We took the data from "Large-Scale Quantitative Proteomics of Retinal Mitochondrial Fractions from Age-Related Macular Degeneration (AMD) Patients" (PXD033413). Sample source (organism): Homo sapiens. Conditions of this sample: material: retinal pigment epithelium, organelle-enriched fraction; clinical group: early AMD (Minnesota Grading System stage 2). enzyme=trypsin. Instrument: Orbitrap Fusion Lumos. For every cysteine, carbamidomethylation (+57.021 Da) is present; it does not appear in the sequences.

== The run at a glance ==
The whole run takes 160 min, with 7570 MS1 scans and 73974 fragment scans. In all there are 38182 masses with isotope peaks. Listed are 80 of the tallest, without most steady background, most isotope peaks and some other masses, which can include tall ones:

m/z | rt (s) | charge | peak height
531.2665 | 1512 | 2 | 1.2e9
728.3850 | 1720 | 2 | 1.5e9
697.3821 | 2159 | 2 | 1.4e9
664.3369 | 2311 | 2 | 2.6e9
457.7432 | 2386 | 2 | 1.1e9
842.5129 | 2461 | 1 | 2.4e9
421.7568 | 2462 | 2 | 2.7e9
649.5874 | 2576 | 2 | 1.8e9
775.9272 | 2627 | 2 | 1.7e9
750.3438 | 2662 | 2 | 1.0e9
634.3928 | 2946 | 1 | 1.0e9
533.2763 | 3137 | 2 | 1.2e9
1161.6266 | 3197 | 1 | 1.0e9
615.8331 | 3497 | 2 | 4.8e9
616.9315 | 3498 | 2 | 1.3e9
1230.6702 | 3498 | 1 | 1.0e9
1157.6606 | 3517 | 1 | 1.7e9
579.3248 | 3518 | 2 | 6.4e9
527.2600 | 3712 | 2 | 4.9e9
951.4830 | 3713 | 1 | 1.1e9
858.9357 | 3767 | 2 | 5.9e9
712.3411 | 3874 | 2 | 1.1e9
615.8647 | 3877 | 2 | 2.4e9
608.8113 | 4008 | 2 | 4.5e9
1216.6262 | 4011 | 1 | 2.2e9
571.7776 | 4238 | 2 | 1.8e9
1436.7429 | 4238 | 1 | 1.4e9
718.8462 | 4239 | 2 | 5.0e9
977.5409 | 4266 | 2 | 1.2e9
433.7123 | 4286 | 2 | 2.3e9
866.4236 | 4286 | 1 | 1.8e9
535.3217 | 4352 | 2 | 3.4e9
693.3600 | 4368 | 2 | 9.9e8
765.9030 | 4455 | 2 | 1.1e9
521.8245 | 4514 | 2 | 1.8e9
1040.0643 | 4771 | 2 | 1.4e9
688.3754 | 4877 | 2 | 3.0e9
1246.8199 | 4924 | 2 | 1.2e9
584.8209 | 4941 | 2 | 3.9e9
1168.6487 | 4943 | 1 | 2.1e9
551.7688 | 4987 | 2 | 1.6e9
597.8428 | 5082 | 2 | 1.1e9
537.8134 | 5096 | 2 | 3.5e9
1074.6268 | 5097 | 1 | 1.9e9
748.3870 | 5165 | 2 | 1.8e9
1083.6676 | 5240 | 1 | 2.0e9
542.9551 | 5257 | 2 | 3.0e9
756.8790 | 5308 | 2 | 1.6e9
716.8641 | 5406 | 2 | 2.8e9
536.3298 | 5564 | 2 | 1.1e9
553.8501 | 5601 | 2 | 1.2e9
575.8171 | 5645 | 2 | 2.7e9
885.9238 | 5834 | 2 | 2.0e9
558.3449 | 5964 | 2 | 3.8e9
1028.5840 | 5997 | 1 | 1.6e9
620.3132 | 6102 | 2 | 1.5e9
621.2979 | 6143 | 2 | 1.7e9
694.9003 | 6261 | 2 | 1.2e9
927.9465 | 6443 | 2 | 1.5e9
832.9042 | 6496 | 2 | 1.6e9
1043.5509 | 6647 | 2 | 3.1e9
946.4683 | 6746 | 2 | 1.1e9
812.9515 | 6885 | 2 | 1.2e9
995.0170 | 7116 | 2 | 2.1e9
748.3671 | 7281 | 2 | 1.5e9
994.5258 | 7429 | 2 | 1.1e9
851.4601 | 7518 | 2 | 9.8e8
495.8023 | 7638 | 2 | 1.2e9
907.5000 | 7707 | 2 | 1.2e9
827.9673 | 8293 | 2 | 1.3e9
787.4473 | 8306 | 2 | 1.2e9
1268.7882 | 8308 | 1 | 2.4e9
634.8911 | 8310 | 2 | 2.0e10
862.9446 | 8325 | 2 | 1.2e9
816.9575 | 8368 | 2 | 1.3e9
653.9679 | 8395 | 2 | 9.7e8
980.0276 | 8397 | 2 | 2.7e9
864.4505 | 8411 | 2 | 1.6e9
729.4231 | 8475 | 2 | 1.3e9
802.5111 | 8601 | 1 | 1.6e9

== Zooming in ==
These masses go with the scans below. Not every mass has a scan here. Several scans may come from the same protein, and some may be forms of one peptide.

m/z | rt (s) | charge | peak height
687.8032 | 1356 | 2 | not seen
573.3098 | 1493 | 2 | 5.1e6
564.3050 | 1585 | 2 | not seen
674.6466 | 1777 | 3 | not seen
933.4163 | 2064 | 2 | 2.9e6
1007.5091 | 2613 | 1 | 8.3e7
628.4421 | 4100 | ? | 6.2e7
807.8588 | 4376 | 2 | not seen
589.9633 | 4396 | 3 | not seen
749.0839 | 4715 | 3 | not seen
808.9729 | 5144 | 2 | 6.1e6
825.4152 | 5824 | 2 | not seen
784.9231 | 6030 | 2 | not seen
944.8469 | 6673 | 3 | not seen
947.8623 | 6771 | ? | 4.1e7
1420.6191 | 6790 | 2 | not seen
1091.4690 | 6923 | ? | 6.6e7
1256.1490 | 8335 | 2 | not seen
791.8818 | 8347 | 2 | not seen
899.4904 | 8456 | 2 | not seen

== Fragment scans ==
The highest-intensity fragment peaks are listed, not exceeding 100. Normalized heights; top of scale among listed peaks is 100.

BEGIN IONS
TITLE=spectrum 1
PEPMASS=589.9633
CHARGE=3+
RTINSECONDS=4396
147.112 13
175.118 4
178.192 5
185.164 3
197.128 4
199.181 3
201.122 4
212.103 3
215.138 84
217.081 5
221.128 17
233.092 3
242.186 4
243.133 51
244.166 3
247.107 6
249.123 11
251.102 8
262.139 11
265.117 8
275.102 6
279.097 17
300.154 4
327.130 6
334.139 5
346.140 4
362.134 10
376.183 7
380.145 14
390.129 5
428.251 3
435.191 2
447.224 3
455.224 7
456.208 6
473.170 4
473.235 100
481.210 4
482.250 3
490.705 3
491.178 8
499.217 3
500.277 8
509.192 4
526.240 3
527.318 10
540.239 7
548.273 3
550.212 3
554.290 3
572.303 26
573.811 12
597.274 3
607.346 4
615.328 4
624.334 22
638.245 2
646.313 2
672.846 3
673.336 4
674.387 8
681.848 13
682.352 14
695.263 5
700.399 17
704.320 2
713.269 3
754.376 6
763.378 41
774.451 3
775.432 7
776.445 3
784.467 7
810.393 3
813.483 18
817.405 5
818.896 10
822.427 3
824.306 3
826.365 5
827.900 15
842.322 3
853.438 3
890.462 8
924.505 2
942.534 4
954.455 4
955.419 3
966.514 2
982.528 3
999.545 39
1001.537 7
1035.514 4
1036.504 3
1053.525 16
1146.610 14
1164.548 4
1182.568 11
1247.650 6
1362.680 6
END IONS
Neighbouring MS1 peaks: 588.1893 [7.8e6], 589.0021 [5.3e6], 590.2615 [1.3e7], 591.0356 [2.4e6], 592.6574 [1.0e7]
Best hit: IEYDTFGELKVPNDK, 0.99
Fragment assignments: 147.112 = y1 | 197.128 = int VP | 212.103 = int PN | 215.138 = a2 | 217.081 = int DT | 221.128 = int TF-CO | 242.186 = int LK | 243.133 = b2 | 249.123 = int TF | 251.102 = int YD-CO | 262.139 = y2 | 279.097 = int YD | 300.154 = int GEL | 327.130 = int PND | 334.139 = int FGE | 362.134 = int YDT-H2O | 376.183 = y3 | 380.145 = int YDT | 428.251 = int GELK | 447.224 = int FGEL | 455.224 = y4-H2O | 456.208 = y4-NH3 | 473.235 = y4 | 500.277 = y9²⁺ | 554.290 = y5-H2O | 572.303 = y5 | 573.811 = y10²⁺ | 615.328 = y11-H2O²⁺ | 624.334 = y11²⁺ | 672.846 = y12-H2O²⁺ | 673.336 = y12-NH3²⁺ | 681.848 = y12²⁺ | 682.352 = y12²⁺ 13C | 700.399 = y6 | 754.376 = y13-H2O²⁺ | 763.378 = y13²⁺ | 813.483 = y7 | 818.896 = y14-H2O²⁺ | 826.365 = b7 | 827.900 = y14²⁺ | 982.528 = y9-NH3 | 999.545 = y9 | 1146.610 = y10 | 1247.650 = y11 | 1362.680 = y12

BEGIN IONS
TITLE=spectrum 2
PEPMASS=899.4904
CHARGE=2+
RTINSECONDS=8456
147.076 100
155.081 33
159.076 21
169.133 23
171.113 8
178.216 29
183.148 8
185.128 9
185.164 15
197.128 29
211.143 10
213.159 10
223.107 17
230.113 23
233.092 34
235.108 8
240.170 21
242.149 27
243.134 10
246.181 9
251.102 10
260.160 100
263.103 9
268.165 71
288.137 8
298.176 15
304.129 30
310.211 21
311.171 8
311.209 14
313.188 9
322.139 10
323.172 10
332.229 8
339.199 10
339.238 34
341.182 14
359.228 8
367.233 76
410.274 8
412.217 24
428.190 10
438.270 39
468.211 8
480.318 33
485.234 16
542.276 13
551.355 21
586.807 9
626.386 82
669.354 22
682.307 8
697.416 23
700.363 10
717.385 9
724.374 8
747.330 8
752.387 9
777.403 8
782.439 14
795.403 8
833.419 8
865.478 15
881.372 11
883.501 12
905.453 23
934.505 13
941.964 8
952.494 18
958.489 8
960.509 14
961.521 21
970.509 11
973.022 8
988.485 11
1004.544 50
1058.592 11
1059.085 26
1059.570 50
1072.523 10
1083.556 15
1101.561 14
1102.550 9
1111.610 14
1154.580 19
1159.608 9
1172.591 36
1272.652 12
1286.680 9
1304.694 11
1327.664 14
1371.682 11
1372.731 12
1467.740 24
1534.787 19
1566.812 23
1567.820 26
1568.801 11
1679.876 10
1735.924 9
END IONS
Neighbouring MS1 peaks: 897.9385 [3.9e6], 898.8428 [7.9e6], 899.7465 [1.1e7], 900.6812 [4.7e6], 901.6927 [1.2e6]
Best hit: LALQQDLTSMAPGLVIQ, 0.99
Fragment assignments: 147.076 = y1 | 185.128 = b2 | 242.149 = y2-H2O | 243.134 = y2-NH3 | 260.160 = y2 | 268.165 = int PGL | 313.188 = int ALQ | 339.199 = int APGL | 359.228 = y3 | 367.233 = int PGLV | 480.318 = int PGLVI | 485.234 = int LQQD | 626.386 = y6 | 669.354 = b6 | 697.416 = y7 | 782.439 = b7 | 865.478 = b8-H2O | 970.509 = b9 | 1083.556 = b10-H2O | 1101.561 = b10 | 1111.610 = y11-H2O | 1154.580 = b11-H2O | 1172.591 = b11

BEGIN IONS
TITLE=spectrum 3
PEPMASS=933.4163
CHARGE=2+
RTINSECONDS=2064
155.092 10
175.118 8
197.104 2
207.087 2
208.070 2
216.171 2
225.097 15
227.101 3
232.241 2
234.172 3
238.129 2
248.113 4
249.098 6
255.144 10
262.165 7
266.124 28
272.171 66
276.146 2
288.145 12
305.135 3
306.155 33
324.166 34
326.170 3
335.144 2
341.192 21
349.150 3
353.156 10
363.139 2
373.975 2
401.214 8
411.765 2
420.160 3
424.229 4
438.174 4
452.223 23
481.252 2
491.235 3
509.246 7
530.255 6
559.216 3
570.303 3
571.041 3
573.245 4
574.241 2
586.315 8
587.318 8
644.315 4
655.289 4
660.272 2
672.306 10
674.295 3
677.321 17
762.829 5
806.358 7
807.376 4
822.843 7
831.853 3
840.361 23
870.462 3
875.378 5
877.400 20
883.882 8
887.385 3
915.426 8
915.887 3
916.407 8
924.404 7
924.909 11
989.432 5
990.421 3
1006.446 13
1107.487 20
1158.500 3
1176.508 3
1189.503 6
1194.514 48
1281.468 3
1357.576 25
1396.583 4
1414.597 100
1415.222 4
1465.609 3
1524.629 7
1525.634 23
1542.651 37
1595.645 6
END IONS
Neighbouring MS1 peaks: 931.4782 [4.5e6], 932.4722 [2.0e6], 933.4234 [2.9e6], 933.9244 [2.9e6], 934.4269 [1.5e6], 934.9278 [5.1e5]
Best hit: VSHQGYSTEAEFEEPR, 0.99
Fragment assignments: 175.118 = y1 | 197.104 = int SH-CO | 207.087 = int SH-H2O | 225.097 = int SH | 227.101 = int EP | 238.129 = int HQ-CO | 255.144 = y2-NH3 | 266.124 = int HQ | 272.171 = y2 | 306.155 = b3-H2O | 324.166 = b3 | 335.144 = int SHQ-H2O | 349.150 = int QGY | 353.156 = int SHQ | 401.214 = y3 | 424.229 = a4 | 452.223 = b4 | 481.252 = a5 | 491.235 = b5-H2O | 509.246 = b5 | 530.255 = y4 | 644.315 = a6 | 655.289 = b6-NH3 | 660.272 = b12-NH3²⁺ | 672.306 = b6 | 677.321 = y5 | 762.829 = y13-H2O²⁺ | 806.358 = y6 | 831.853 = y14-NH3²⁺ | 840.361 = y14²⁺ | 875.378 = y15-NH3²⁺ | 877.400 = y7 | 883.882 = y15²⁺ | 924.404 = prec-H2O²⁺ | 924.909 = prec-NH3²⁺ | 989.432 = b9 | 1006.446 = y8 | 1107.487 = y9 | 1176.508 = y10-H2O | 1189.503 = b11 | 1194.514 = y10 | 1357.576 = y11 | 1396.583 = y12-H2O | 1414.597 = y12 | 1465.609 = b13 | 1524.629 = y13-H2O | 1525.634 = y13-NH3 | 1542.651 = y13

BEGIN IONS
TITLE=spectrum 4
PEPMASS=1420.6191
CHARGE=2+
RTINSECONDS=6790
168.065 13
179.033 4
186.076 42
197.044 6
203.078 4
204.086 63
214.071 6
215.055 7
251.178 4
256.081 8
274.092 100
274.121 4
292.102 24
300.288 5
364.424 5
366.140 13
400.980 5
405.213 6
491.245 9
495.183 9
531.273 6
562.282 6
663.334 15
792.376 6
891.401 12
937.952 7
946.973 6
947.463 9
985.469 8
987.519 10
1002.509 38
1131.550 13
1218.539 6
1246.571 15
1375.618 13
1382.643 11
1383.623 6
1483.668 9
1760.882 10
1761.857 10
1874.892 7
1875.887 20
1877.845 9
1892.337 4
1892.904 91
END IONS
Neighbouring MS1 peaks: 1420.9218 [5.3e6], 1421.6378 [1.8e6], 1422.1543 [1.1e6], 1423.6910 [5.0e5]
Best hit: LSFGLEDEPLETATKEN with O-linked sugar of composition HexNAc1Hex1NeuAc2 (+947.323 Da) (unlocalised), 0.90
Fragment assignments: 168.065 = oxonium HexNAc-2H2O | 186.076 = oxonium HexNAc-H2O | 204.086 = oxonium HexNAc | 274.092 = oxonium NeuAc-H2O | 292.102 = oxonium NeuAc | 366.140 = oxonium HexHexNAc | 405.213 = b4 | 491.245 = y4 | 562.282 = y5 | 663.334 = y6 | 792.376 = y7 | 891.401 = b8 | 1002.509 = y9 | 1131.550 = y10 | 1246.571 = y11 | 1375.618 = y12 | 1892.904 = Y0

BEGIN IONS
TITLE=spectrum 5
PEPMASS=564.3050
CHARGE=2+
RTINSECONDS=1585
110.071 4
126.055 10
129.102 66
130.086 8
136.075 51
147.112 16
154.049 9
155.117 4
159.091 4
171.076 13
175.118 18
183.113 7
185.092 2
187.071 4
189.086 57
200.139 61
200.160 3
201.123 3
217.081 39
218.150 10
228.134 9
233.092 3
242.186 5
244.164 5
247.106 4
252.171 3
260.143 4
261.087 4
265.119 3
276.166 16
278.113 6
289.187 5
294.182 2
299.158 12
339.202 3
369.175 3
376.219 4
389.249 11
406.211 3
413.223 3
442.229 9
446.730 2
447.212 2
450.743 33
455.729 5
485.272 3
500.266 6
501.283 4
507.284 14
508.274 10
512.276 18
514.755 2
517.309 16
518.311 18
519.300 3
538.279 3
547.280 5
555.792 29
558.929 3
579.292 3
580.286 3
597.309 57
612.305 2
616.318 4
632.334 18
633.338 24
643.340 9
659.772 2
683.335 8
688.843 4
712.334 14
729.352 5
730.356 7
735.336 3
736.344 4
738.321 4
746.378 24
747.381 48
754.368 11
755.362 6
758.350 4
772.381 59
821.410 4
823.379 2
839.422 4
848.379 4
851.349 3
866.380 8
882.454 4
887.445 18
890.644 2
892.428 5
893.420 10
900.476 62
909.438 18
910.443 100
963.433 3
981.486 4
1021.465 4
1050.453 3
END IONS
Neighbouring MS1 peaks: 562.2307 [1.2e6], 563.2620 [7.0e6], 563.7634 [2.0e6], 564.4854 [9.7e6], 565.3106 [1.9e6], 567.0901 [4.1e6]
Best hit: NLKED(-18.01)GISAAK, 0.85; else anything else, 0.15
Fragment assignments: 129.102 = y1-H2O | 130.086 = y1-NH3 | 147.112 = y1 | 200.139 = a2 | 201.123 = y2-NH3 | 218.150 = y2 | 228.134 = b2 | 289.187 = y3 | 339.202 = b3-NH3 | 376.219 = y4 | 442.229 = y9-NH3²⁺ | 446.730 = b9-H2O²⁺ | 450.743 = y9²⁺ | 455.729 = b9²⁺ | 485.272 = b4 | 507.284 = y10²⁺ | 555.792 = prec-NH3²⁺ | 643.340 = y7 | 754.368 = y8-H2O | 755.362 = y8-NH3 | 772.381 = y8 | 821.410 = b8-H2O | 839.422 = b8 | 900.476 = y9

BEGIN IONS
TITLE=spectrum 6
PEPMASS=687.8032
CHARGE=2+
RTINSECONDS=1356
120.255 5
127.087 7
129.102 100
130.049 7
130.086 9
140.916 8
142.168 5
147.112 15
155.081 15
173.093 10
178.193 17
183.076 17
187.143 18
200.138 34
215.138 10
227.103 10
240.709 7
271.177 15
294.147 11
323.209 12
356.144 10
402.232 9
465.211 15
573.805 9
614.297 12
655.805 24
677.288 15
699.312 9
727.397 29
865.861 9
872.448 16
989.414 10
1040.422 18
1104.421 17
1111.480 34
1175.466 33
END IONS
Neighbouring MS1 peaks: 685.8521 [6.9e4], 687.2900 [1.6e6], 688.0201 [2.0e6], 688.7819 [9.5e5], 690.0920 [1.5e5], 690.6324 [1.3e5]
Best hit: AKADAECYTAM(+15.99)K, 0.90
Fragment assignments: 129.102 = y1-H2O | 130.086 = y1-NH3 | 147.112 = y1 | 200.138 = b2 | 271.177 = b3 | 294.147 = y2 | 402.232 = y4-CH4SO | 655.805 = prec-CH4SO²⁺ | 1104.421 = y9 | 1175.466 = y10

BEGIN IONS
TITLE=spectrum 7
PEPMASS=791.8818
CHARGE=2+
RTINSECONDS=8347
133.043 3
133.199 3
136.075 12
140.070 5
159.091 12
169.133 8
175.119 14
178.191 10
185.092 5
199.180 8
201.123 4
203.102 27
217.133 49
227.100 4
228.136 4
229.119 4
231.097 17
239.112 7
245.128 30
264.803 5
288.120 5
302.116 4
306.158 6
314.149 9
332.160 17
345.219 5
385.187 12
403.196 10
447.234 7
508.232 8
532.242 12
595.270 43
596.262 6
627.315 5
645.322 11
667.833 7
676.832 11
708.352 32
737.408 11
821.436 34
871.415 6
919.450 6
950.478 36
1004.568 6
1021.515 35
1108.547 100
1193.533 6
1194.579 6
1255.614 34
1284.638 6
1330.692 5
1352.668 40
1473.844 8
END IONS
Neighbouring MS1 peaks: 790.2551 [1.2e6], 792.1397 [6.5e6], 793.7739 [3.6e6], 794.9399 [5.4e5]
Best hit: TEPFSAELLSAMMR, 0.99
Fragment assignments: 175.119 = y1 | 201.123 = int LS | 203.102 = a2 | 217.133 = int PF-CO | 231.097 = b2 | 245.128 = int PF | 288.120 = int SAE | 306.158 = y2 | 314.149 = int PFS-H2O | 332.160 = int PFS | 403.196 = int PFSA | 508.232 = y4 | 532.242 = int PFSAE | 595.270 = y5 | 645.322 = int PFSAEL | 667.833 = y12-H2O²⁺ | 676.832 = y12²⁺ | 708.352 = y6 | 821.436 = y7 | 950.478 = y8 | 1021.515 = y9 | 1108.547 = y10 | 1255.614 = y11 | 1352.668 = y12

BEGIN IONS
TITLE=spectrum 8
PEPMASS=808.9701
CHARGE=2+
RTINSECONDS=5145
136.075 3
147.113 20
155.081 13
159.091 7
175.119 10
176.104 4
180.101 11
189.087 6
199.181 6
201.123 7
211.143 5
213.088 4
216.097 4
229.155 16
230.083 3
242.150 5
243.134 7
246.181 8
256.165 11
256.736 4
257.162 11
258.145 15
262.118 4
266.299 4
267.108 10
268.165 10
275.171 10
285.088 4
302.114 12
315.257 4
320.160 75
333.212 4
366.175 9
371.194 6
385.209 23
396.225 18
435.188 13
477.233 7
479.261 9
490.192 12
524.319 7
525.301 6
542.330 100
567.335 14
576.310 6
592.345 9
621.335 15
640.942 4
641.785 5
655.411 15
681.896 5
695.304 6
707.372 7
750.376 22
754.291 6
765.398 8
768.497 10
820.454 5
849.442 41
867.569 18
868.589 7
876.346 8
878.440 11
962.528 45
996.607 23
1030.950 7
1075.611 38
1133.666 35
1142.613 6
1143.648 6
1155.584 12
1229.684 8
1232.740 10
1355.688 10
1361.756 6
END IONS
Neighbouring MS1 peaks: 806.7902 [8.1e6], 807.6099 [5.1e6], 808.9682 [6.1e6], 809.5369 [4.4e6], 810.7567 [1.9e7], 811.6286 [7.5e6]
Best hit: AAIEVHEVLLPGLQK, 0.99
Fragment assignments: 147.113 = y1 | 155.081 = int PG | 211.143 = int LP | 242.150 = int LQ | 243.134 = int IE | 256.165 = b3 | 257.162 = y2-H2O | 258.145 = y2-NH3 | 267.108 = int HE | 268.165 = int LPG | 275.171 = y2 | 366.175 = int EVH | 385.209 = b4 | 396.225 = int PGLQ | 479.261 = int IEVH | 525.301 = y5-NH3 | 542.330 = y5 | 567.335 = y10²⁺ | 621.335 = b6 | 655.411 = y6 | 750.376 = b7 | 768.497 = y7 | 849.442 = b8 | 867.569 = y8 | 962.528 = b9 | 996.607 = y9 | 1075.611 = b10 | 1133.666 = y10 | 1229.684 = b12 | 1232.740 = y11

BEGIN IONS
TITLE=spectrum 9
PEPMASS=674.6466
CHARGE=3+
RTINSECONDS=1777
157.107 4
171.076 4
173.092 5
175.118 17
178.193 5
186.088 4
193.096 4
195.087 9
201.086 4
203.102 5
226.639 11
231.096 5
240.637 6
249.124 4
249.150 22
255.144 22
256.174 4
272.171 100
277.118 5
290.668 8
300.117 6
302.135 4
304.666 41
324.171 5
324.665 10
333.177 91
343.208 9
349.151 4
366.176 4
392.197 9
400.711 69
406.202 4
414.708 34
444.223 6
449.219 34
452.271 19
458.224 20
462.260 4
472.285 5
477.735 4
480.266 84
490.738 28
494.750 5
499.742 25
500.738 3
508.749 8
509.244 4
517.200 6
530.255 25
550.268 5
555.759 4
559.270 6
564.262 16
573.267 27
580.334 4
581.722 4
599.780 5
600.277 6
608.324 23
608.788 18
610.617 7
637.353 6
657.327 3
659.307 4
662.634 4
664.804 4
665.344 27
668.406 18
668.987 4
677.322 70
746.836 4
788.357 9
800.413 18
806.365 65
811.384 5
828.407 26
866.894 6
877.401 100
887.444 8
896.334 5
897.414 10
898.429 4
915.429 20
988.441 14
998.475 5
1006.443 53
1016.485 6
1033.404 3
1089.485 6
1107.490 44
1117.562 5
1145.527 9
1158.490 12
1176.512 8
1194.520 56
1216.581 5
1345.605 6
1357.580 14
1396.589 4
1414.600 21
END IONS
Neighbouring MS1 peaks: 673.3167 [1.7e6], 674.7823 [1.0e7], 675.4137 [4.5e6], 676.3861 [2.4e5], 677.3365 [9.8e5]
Compared with scan 3, this peptide measures about 156.10 Da heavier. The peaks in common include scan 3's y5, y6, y7, y8, y9, y10, y11 and y12. Shifted by that mass: scan 3's b3 to 480.266 (b4 here), b4 to 608.324 (b5 here), b5 to 665.344 (b6 here), b6 to 828.407 (b7 here), b9 to 1145.527 (b10 here).
Best hit: RVSHQGYSTEAEFEEPR, 0.99
Fragment assignments: 157.107 = y1-H2O | 173.092 = int EA-CO | 175.118 = y1 | 186.088 = int QG | 201.086 = int EA | 203.102 = int TE-CO | 231.096 = int TE | 240.637 = b4²⁺ | 249.124 = int EF-CO | 255.144 = y2-NH3 | 256.174 = b2 | 272.171 = y2 | 277.118 = int EF | 302.135 = int TEA | 304.666 = b5²⁺ | 324.171 = b6-H2O²⁺ | 324.665 = b6-NH3²⁺ | 333.177 = b6²⁺ | 343.208 = b3 | 349.151 = int QGY | 414.708 = b7²⁺ | 449.219 = b8-H2O²⁺ | 452.271 = a4 | 458.224 = b8²⁺ | 462.260 = b4-H2O | 480.266 = b4 | 499.742 = b9-H2O²⁺ | 508.749 = b9²⁺ | 530.255 = y4 | 564.262 = b10-H2O²⁺ | 573.267 = b10²⁺ | 599.780 = b11-H2O²⁺ | 600.277 = b11-NH3²⁺ | 608.324 = b5 | 608.788 = b11²⁺ | 637.353 = a6 | 659.307 = y5-H2O | 665.344 = b6 | 677.322 = y5 | 746.836 = b13²⁺ | 788.357 = y6-H2O | 800.413 = a7 | 806.365 = y6 | 811.384 = b7-NH3 | 828.407 = b7 | 877.401 = y7 | 988.441 = y8-H2O | 998.475 = b9-H2O | 1006.443 = y8 | 1016.485 = b9 | 1089.485 = y9-H2O | 1107.490 = y9 | 1145.527 = b10 | 1176.512 = y10-H2O | 1194.520 = y10 | 1345.605 = b12 | 1357.580 = y11 | 1396.589 = y12-H2O | 1414.600 = y12

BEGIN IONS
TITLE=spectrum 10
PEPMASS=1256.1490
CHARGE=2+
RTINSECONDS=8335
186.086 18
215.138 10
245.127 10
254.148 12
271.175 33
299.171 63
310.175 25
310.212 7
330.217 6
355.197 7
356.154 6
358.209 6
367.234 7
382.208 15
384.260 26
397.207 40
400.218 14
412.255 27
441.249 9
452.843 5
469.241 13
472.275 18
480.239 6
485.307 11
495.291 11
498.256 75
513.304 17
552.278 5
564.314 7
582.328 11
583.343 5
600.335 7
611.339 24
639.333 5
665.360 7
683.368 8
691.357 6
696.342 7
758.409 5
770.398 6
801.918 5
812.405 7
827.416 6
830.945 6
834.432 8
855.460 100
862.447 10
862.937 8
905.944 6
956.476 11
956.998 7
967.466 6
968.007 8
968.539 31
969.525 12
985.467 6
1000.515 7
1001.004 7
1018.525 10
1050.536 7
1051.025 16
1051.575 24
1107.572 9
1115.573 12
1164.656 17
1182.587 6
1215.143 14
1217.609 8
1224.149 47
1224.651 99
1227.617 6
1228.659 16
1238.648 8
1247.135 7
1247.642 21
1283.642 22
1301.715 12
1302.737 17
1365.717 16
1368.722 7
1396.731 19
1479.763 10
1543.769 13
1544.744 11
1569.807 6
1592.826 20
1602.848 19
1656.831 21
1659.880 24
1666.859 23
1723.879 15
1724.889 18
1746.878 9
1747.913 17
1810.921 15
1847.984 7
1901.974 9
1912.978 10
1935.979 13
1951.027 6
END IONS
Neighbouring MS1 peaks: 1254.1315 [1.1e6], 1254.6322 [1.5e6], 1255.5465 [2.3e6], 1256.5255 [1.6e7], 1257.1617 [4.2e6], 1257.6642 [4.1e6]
Best hit: GGALLTSTSGPGFHLM(+15.99)LPFITSYK, 0.99
Fragment assignments: 186.086 = b3 | 215.138 = int LT | 245.127 = int PF | 271.175 = a4 | 299.171 = b4 | 310.175 = y2 | 358.209 = int LPF | 384.260 = a5 | 397.207 = y3 | 412.255 = b5 | 480.239 = y4-H2O | 485.307 = a6 | 495.291 = b6-H2O | 498.256 = y4 | 513.304 = b6 | 582.328 = b7-H2O | 600.335 = b7 | 611.339 = y5 | 683.368 = b8-H2O | 758.409 = y6 | 770.398 = b9-H2O | 827.416 = b10-H2O | 855.460 = y7 | 862.447 = y15²⁺ | 956.476 = y17²⁺ | 968.539 = y8 | 1018.525 = y19-CH4SO²⁺ | 1050.536 = y19²⁺ | 1051.575 = y9-CH4SO | 1115.573 = y9 | 1164.656 = y10-CH4SO | 1224.149 = prec-CH4SO²⁺ | 1224.651 = prec-CH4SO²⁺ 13C | 1227.617 = y23²⁺ | 1228.659 = y10 | 1247.135 = prec-H2O²⁺ | 1247.642 = prec-NH3²⁺ | 1283.642 = b14 | 1301.715 = y11-CH4SO | 1365.717 = y11 | 1368.722 = a15 | 1396.731 = b15 | 1479.763 = b16-CH4SO | 1543.769 = b16 | 1569.807 = y13 | 1656.831 = b17 | 1659.880 = y15-CH4SO | 1666.859 = y14 | 1723.879 = y15 | 1724.889 = y15 13C | 1810.921 = y16

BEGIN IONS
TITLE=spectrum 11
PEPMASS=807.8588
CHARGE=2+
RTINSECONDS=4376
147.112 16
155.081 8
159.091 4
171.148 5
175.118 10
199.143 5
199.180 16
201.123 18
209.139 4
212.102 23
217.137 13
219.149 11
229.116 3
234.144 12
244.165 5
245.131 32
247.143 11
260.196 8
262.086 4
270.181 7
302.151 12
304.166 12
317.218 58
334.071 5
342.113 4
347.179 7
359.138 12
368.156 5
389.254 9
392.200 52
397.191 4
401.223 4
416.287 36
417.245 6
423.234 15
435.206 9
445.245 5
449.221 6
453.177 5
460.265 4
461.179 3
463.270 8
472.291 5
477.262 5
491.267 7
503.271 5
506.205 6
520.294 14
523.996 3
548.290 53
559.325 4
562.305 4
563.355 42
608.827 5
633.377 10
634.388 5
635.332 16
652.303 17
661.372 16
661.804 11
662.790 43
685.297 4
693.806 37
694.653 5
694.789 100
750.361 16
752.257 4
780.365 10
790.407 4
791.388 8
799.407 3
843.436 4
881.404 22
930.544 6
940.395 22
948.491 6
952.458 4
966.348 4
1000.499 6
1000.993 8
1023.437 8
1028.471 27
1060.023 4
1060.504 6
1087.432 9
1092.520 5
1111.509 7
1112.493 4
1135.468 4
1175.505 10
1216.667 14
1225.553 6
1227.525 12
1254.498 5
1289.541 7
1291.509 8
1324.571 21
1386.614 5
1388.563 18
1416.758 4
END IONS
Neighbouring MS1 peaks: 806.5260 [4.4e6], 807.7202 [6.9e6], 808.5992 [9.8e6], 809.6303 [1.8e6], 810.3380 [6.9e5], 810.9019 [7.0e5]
Best hit: DIPNM(+15.99)FMDSAGSVSK, 0.99
Fragment assignments: 147.112 = y1 | 201.123 = a2 | 229.116 = b2 | 234.144 = y2 | 477.262 = y5 | 635.332 = y7 | 661.804 = y13-CH4SO²⁺ | 685.297 = y13-NH3²⁺ | 693.806 = y13²⁺ | 750.361 = y8 | 881.404 = y9 | 1028.471 = y10 | 1111.509 = y11-CH4SO | 1175.505 = y11 | 1225.553 = y12-CH4SO | 1289.541 = y12 | 1386.614 = y13
Likely also present: IIPGFM(+15.99)CQGGDFTR, charge 2, m/z 807.87; its peaks: 175.118 = y1 | 423.234 = y3 | 652.303 = y6 | 780.365 = y7 | 940.395 = y8 | 1087.432 = y9 | 1291.509 = y11 | 1388.563 = y12

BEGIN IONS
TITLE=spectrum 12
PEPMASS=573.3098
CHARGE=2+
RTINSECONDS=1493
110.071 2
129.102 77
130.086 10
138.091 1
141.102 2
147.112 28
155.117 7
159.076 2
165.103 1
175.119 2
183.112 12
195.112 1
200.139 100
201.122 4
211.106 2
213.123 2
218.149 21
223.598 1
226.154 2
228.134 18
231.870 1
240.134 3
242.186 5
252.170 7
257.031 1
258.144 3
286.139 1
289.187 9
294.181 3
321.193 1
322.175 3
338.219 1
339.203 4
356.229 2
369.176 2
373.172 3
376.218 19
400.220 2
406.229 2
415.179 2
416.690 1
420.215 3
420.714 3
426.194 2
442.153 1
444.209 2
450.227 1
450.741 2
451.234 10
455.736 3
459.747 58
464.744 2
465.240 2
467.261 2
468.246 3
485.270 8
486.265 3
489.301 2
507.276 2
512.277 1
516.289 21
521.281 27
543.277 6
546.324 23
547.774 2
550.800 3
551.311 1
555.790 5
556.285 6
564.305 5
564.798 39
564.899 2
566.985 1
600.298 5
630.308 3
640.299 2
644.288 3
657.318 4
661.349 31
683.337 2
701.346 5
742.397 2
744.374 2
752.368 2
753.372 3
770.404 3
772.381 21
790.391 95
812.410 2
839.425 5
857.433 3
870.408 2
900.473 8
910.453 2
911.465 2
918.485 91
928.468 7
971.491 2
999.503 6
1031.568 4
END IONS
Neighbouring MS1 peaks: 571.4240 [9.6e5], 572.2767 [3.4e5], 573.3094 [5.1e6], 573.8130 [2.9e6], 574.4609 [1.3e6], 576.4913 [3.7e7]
Compared with scan 5, this peptide measures about 18.01 Da heavier. Recurring here: that scan's b2, b4, y1, y2, y3 and y4. Moved by the same mass, divided by the ion's charge: scan 5's b8 to 857.433, y7 to 661.349, y8 to 790.391, y9 to 918.485, y9²⁺ to 459.747.
Best hit: NLKEDGISAAK, 0.99
Fragment assignments: 129.102 = y1-H2O | 130.086 = y1-NH3 | 147.112 = y1 | 159.076 = int SA | 200.139 = a2 | 201.122 = y2-NH3 | 211.106 = b2-NH3 | 218.149 = y2 | 228.134 = b2 | 240.134 = int KE-H2O | 242.186 = int LK | 258.144 = int KE | 286.139 = int DGI | 289.187 = y3 | 322.175 = y7-H2O²⁺ | 338.219 = b3-H2O | 339.203 = b3-NH3 | 356.229 = b3 | 373.172 = int KED | 376.218 = y4 | 415.179 = int EDGI | 420.215 = b8-H2O²⁺ | 450.741 = y9-H2O²⁺ | 451.234 = y9-NH3²⁺ | 455.736 = b9-H2O²⁺ | 459.747 = y9²⁺ | 467.261 = b4-H2O | 468.246 = b4-NH3 | 485.270 = b4 | 489.301 = y5 | 516.289 = y10²⁺ | 546.324 = y6 | 564.305 = prec-H2O²⁺ | 564.798 = prec-NH3²⁺ | 600.298 = b5 | 657.318 = b6 | 661.349 = y7 | 753.372 = b7-NH3 | 770.404 = b7 | 772.381 = y8-H2O | 790.391 = y8 | 839.425 = b8-H2O | 857.433 = b8 | 900.473 = y9-H2O | 910.453 = b9-H2O | 918.485 = y9 | 928.468 = b9 | 999.503 = b10 | 1031.568 = y10

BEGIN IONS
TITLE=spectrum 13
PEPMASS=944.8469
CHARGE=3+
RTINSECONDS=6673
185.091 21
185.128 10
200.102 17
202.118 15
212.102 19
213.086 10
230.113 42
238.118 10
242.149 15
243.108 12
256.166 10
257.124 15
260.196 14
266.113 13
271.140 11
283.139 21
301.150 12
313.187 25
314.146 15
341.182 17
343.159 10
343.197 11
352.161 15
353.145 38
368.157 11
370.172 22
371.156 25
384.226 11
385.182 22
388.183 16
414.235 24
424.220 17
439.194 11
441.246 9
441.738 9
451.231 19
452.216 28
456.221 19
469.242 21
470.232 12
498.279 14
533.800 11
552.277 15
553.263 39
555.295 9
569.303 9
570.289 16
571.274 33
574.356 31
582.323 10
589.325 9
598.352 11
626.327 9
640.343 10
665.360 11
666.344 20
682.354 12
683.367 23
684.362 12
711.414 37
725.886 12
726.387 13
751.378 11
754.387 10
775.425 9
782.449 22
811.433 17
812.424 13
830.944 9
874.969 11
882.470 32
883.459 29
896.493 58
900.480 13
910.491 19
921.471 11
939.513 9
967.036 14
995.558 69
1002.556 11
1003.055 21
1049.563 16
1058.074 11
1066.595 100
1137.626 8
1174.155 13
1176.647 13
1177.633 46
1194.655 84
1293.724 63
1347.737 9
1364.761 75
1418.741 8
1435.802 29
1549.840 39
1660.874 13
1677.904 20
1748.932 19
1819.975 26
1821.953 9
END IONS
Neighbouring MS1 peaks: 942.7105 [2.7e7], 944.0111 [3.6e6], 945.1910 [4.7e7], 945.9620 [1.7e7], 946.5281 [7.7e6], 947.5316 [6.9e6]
Best hit: QTASVTLQAIAAQNAAVQAVNAHSNILK, 0.99
Fragment assignments: 185.128 = int AI | 200.102 = int QA | 202.118 = a2 | 212.102 = b2-H2O | 213.086 = b2-NH3 | 230.113 = b2 | 242.149 = int LQ | 243.108 = int QN | 256.166 = int AIA | 257.124 = int NAA | 260.196 = y2 | 271.140 = int AAQ | 283.139 = b3-H2O | 301.150 = b3 | 313.187 = int LQA | 314.146 = int AQN | 343.197 = int TLQ | 370.172 = b4-H2O | 371.156 = b4-NH3 | 384.226 = int QAIA | 385.182 = int AAQN | 388.183 = b4 | 414.235 = int TLQA | 469.242 = b5-H2O | 498.279 = y9²⁺ | 533.800 = y10²⁺ | 570.289 = b6-H2O | 571.274 = b6-NH3 | 574.356 = y5 | 589.325 = y11-NH3²⁺ | 683.367 = b7-H2O | 684.362 = b7-NH3 | 711.414 = y6 | 775.425 = y15²⁺ | 782.449 = y7 | 811.433 = b8-H2O | 812.424 = b8-NH3 | 830.944 = y16-NH3²⁺ | 874.969 = y17²⁺ | 882.470 = b9-H2O | 883.459 = b9-NH3 | 896.493 = y8 | 900.480 = b9 | 910.491 = y18²⁺ | 967.036 = y19²⁺ | 995.558 = y9 | 1002.556 = y20²⁺ | 1003.055 = y20²⁺ 13C | 1049.563 = y10-NH3 | 1058.074 = y21-NH3²⁺ | 1066.595 = y10 | 1137.626 = b12-H2O | 1176.647 = y11-H2O | 1177.633 = y11-NH3 | 1194.655 = y11 | 1293.724 = y12 | 1347.737 = y13-NH3 | 1364.761 = y13 | 1435.802 = y14 | 1549.840 = y15 | 1660.874 = y16-NH3 | 1677.904 = y16 | 1748.932 = y17 | 1819.975 = y18

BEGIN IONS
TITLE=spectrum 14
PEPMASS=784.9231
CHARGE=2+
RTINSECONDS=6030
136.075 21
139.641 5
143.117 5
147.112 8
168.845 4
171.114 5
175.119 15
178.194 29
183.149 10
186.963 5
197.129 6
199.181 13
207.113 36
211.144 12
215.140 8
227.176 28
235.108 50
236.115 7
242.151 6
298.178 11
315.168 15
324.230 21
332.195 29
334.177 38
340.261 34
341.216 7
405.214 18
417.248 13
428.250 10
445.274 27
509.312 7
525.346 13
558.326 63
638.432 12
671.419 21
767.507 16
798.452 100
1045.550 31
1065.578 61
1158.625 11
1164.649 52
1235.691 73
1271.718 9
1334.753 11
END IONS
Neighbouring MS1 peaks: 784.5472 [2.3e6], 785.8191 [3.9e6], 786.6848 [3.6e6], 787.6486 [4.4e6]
Best hit: AYVAVD(-18.01)GIPQGVLER, 0.85; else anything else, 0.15
Fragment assignments: 136.075 = imm. Y | 143.117 = int VA-CO | 171.114 = int VA | 175.119 = y1 | 183.149 = int IP-CO | 207.113 = a2 | 211.144 = int IP | 235.108 = b2 | 334.177 = b3 | 405.214 = b4 | 417.248 = y3 | 798.452 = y7 | 1065.578 = y10 | 1164.649 = y11 | 1235.691 = y12 | 1334.753 = y13

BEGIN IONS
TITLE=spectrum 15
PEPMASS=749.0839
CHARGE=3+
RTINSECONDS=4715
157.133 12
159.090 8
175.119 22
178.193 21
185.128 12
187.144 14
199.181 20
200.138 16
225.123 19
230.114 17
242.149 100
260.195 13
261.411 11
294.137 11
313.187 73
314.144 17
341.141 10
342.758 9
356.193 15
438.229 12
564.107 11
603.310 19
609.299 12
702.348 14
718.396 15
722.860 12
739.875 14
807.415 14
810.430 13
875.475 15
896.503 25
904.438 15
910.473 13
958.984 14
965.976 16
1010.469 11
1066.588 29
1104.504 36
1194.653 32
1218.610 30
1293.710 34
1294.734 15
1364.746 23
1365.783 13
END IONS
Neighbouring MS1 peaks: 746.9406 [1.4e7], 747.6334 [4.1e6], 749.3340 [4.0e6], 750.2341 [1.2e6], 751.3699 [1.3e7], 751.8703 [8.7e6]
Relative to scan 13, this peptide measures about 587.29 Da lighter. The peaks in common include scan 13's y2, y8, y10, y11, y12, y13 and y18²⁺. Moved by the same mass: that scan's b9 to 313.187 (b3 here).
Best hit: LQAIAAQNAAVQAVNAHSNILK, 0.90
Fragment assignments: 157.133 = int AI-CO | 185.128 = int AI | 187.144 = y3²⁺ | 225.123 = b2-NH3 | 242.149 = b2 | 260.195 = y2 | 313.187 = b3 | 314.144 = int AQN | 356.193 = int NAAV | 718.396 = y14²⁺ | 810.430 = b8 | 896.503 = y8 | 910.473 = y18²⁺ | 1066.588 = y10 | 1194.653 = y11 | 1293.710 = y12 | 1364.746 = y13

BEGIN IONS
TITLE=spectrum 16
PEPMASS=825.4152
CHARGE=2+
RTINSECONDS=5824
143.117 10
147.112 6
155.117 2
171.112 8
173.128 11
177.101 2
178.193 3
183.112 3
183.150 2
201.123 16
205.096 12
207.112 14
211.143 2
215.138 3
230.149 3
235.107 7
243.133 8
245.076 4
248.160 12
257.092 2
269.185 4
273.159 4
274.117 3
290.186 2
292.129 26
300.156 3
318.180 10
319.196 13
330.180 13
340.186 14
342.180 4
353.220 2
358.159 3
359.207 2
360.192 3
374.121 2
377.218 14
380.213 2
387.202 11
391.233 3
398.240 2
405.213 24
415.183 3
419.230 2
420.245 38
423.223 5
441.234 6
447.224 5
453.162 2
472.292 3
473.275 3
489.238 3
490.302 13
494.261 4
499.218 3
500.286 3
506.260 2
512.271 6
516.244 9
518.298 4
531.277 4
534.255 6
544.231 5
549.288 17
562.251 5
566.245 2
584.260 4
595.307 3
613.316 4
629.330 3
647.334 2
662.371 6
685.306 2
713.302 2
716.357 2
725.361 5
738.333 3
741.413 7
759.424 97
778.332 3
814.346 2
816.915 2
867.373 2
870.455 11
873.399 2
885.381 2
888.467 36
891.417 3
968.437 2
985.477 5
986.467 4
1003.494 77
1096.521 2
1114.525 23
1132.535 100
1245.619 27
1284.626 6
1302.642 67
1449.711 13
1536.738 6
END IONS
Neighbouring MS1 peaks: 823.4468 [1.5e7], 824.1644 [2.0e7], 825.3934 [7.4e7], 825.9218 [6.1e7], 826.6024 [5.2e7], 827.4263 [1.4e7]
Best hit: LSFGLEDEPLETATK, 0.99
Fragment assignments: 143.117 = int GL-CO | 147.112 = y1 | 171.112 = int GL | 173.128 = a2 | 177.101 = int FG-CO | 183.112 = b2-H2O | 183.150 = int PL-CO | 201.123 = b2 | 205.096 = int FG | 207.112 = int SF-CO | 211.143 = int PL | 215.138 = int LE-CO | 230.149 = y2-H2O | 235.107 = int SF | 243.133 = int LE | 245.076 = int ED | 248.160 = y2 | 274.117 = int SFG-H2O | 292.129 = int SFG | 300.156 = int GLE | 318.180 = int FGL | 319.196 = y3 | 330.180 = b3-H2O | 340.186 = int EPL | 358.159 = int LED | 374.121 = int EDE | 377.218 = a4 | 380.213 = y7²⁺ | 387.202 = b4-H2O | 405.213 = b4 | 415.183 = int GLED | 420.245 = y4 | 441.234 = int PLET | 447.224 = int FGLE | 490.302 = a5 | 500.286 = b5-H2O | 512.271 = int PLETA | 518.298 = b5 | 531.277 = y5-H2O | 549.288 = y5 | 613.316 = int PLETAT | 629.330 = b6-H2O | 647.334 = b6 | 662.371 = y6 | 716.357 = y13-H2O²⁺ | 725.361 = y13²⁺ | 741.413 = y7-H2O | 759.424 = y7 | 870.455 = y8-H2O | 873.399 = b8-H2O | 888.467 = y8 | 891.417 = b8 | 985.477 = y9-H2O | 986.467 = y9-NH3 | 1003.494 = y9 | 1114.525 = y10-H2O | 1132.535 = y10 | 1245.619 = y11 | 1284.626 = y12-H2O | 1302.642 = y12 | 1449.711 = y13 | 1536.738 = y14

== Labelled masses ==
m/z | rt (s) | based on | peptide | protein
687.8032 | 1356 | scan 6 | AKADAECYTAM(+15.99)K | ERLIN2
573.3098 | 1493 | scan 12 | NLKEDGISAAK | GNAO1
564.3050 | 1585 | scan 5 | NLKED(-18.01)GISAAK | GNAO1
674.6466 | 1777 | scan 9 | RVSHQGYSTEAEFEEPR | LRPAP1
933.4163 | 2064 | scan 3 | VSHQGYSTEAEFEEPR | LRPAP1
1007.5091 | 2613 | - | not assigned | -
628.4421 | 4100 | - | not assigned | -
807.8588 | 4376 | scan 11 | DIPNM(+15.99)FMDSAGSVSK | ERLIN2
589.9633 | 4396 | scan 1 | IEYDTFGELKVPNDK | FH
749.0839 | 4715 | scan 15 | LQAIAAQNAAVQAVNAHSNILK | IMMT
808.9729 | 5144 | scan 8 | AAIEVHEVLLPGLQK | FH
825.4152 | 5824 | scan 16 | LSFGLEDEPLETATK | ERLIN2
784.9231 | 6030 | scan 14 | AYVAVD(-18.01)GIPQGVLER | GLB1
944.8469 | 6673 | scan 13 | QTASVTLQAIAAQNAAVQAVNAHSNILK | IMMT
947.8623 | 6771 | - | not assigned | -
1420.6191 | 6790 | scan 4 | LSFGLEDEPLETATKEN with O-linked sugar of composition HexNAc1Hex1NeuAc2 (+947.323 Da); the site is not settled | ERLIN2
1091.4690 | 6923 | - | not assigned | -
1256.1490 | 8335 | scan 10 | GGALLTSTSGPGFHLM(+15.99)LPFITSYK | ERLIN2
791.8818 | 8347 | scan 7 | TEPFSAELLSAMMR | GNAO1
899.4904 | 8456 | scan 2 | LALQQDLTSMAPGLVIQ | ERLIN2

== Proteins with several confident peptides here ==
- Scans 1 and 8: 2 peptides of Fumarate hydratase, mitochondrial (FH, P07954). These scans cover residues 52-66 and 199-213 of its 510 residues.
- Scans 2, 4, 6, 10, 11 and 16: 6 peptides of Erlin-2 (ERLIN2, O94905). These scans cover residues 37-60, 150-166, 256-267, 300-314 and 323-339 of its 339 residues.
- Scans 3 and 9: 2 peptides of Alpha-2-macroglobulin receptor-associated protein (LRPAP1, P30533). These scans cover residues 240-256 of its 357 residues.
- Scans 5, 7 and 12: 2 peptides of Guanine nucleotide-binding protein G(o) subunit alpha (GNAO1, P09471). These scans cover residues 22-32 and 117-130 of its 354 residues.
- Scans 13 and 15: 2 peptides of MICOS complex subunit MIC60 (IMMT, Q16891). These scans cover residues 230-257 of its 758 residues.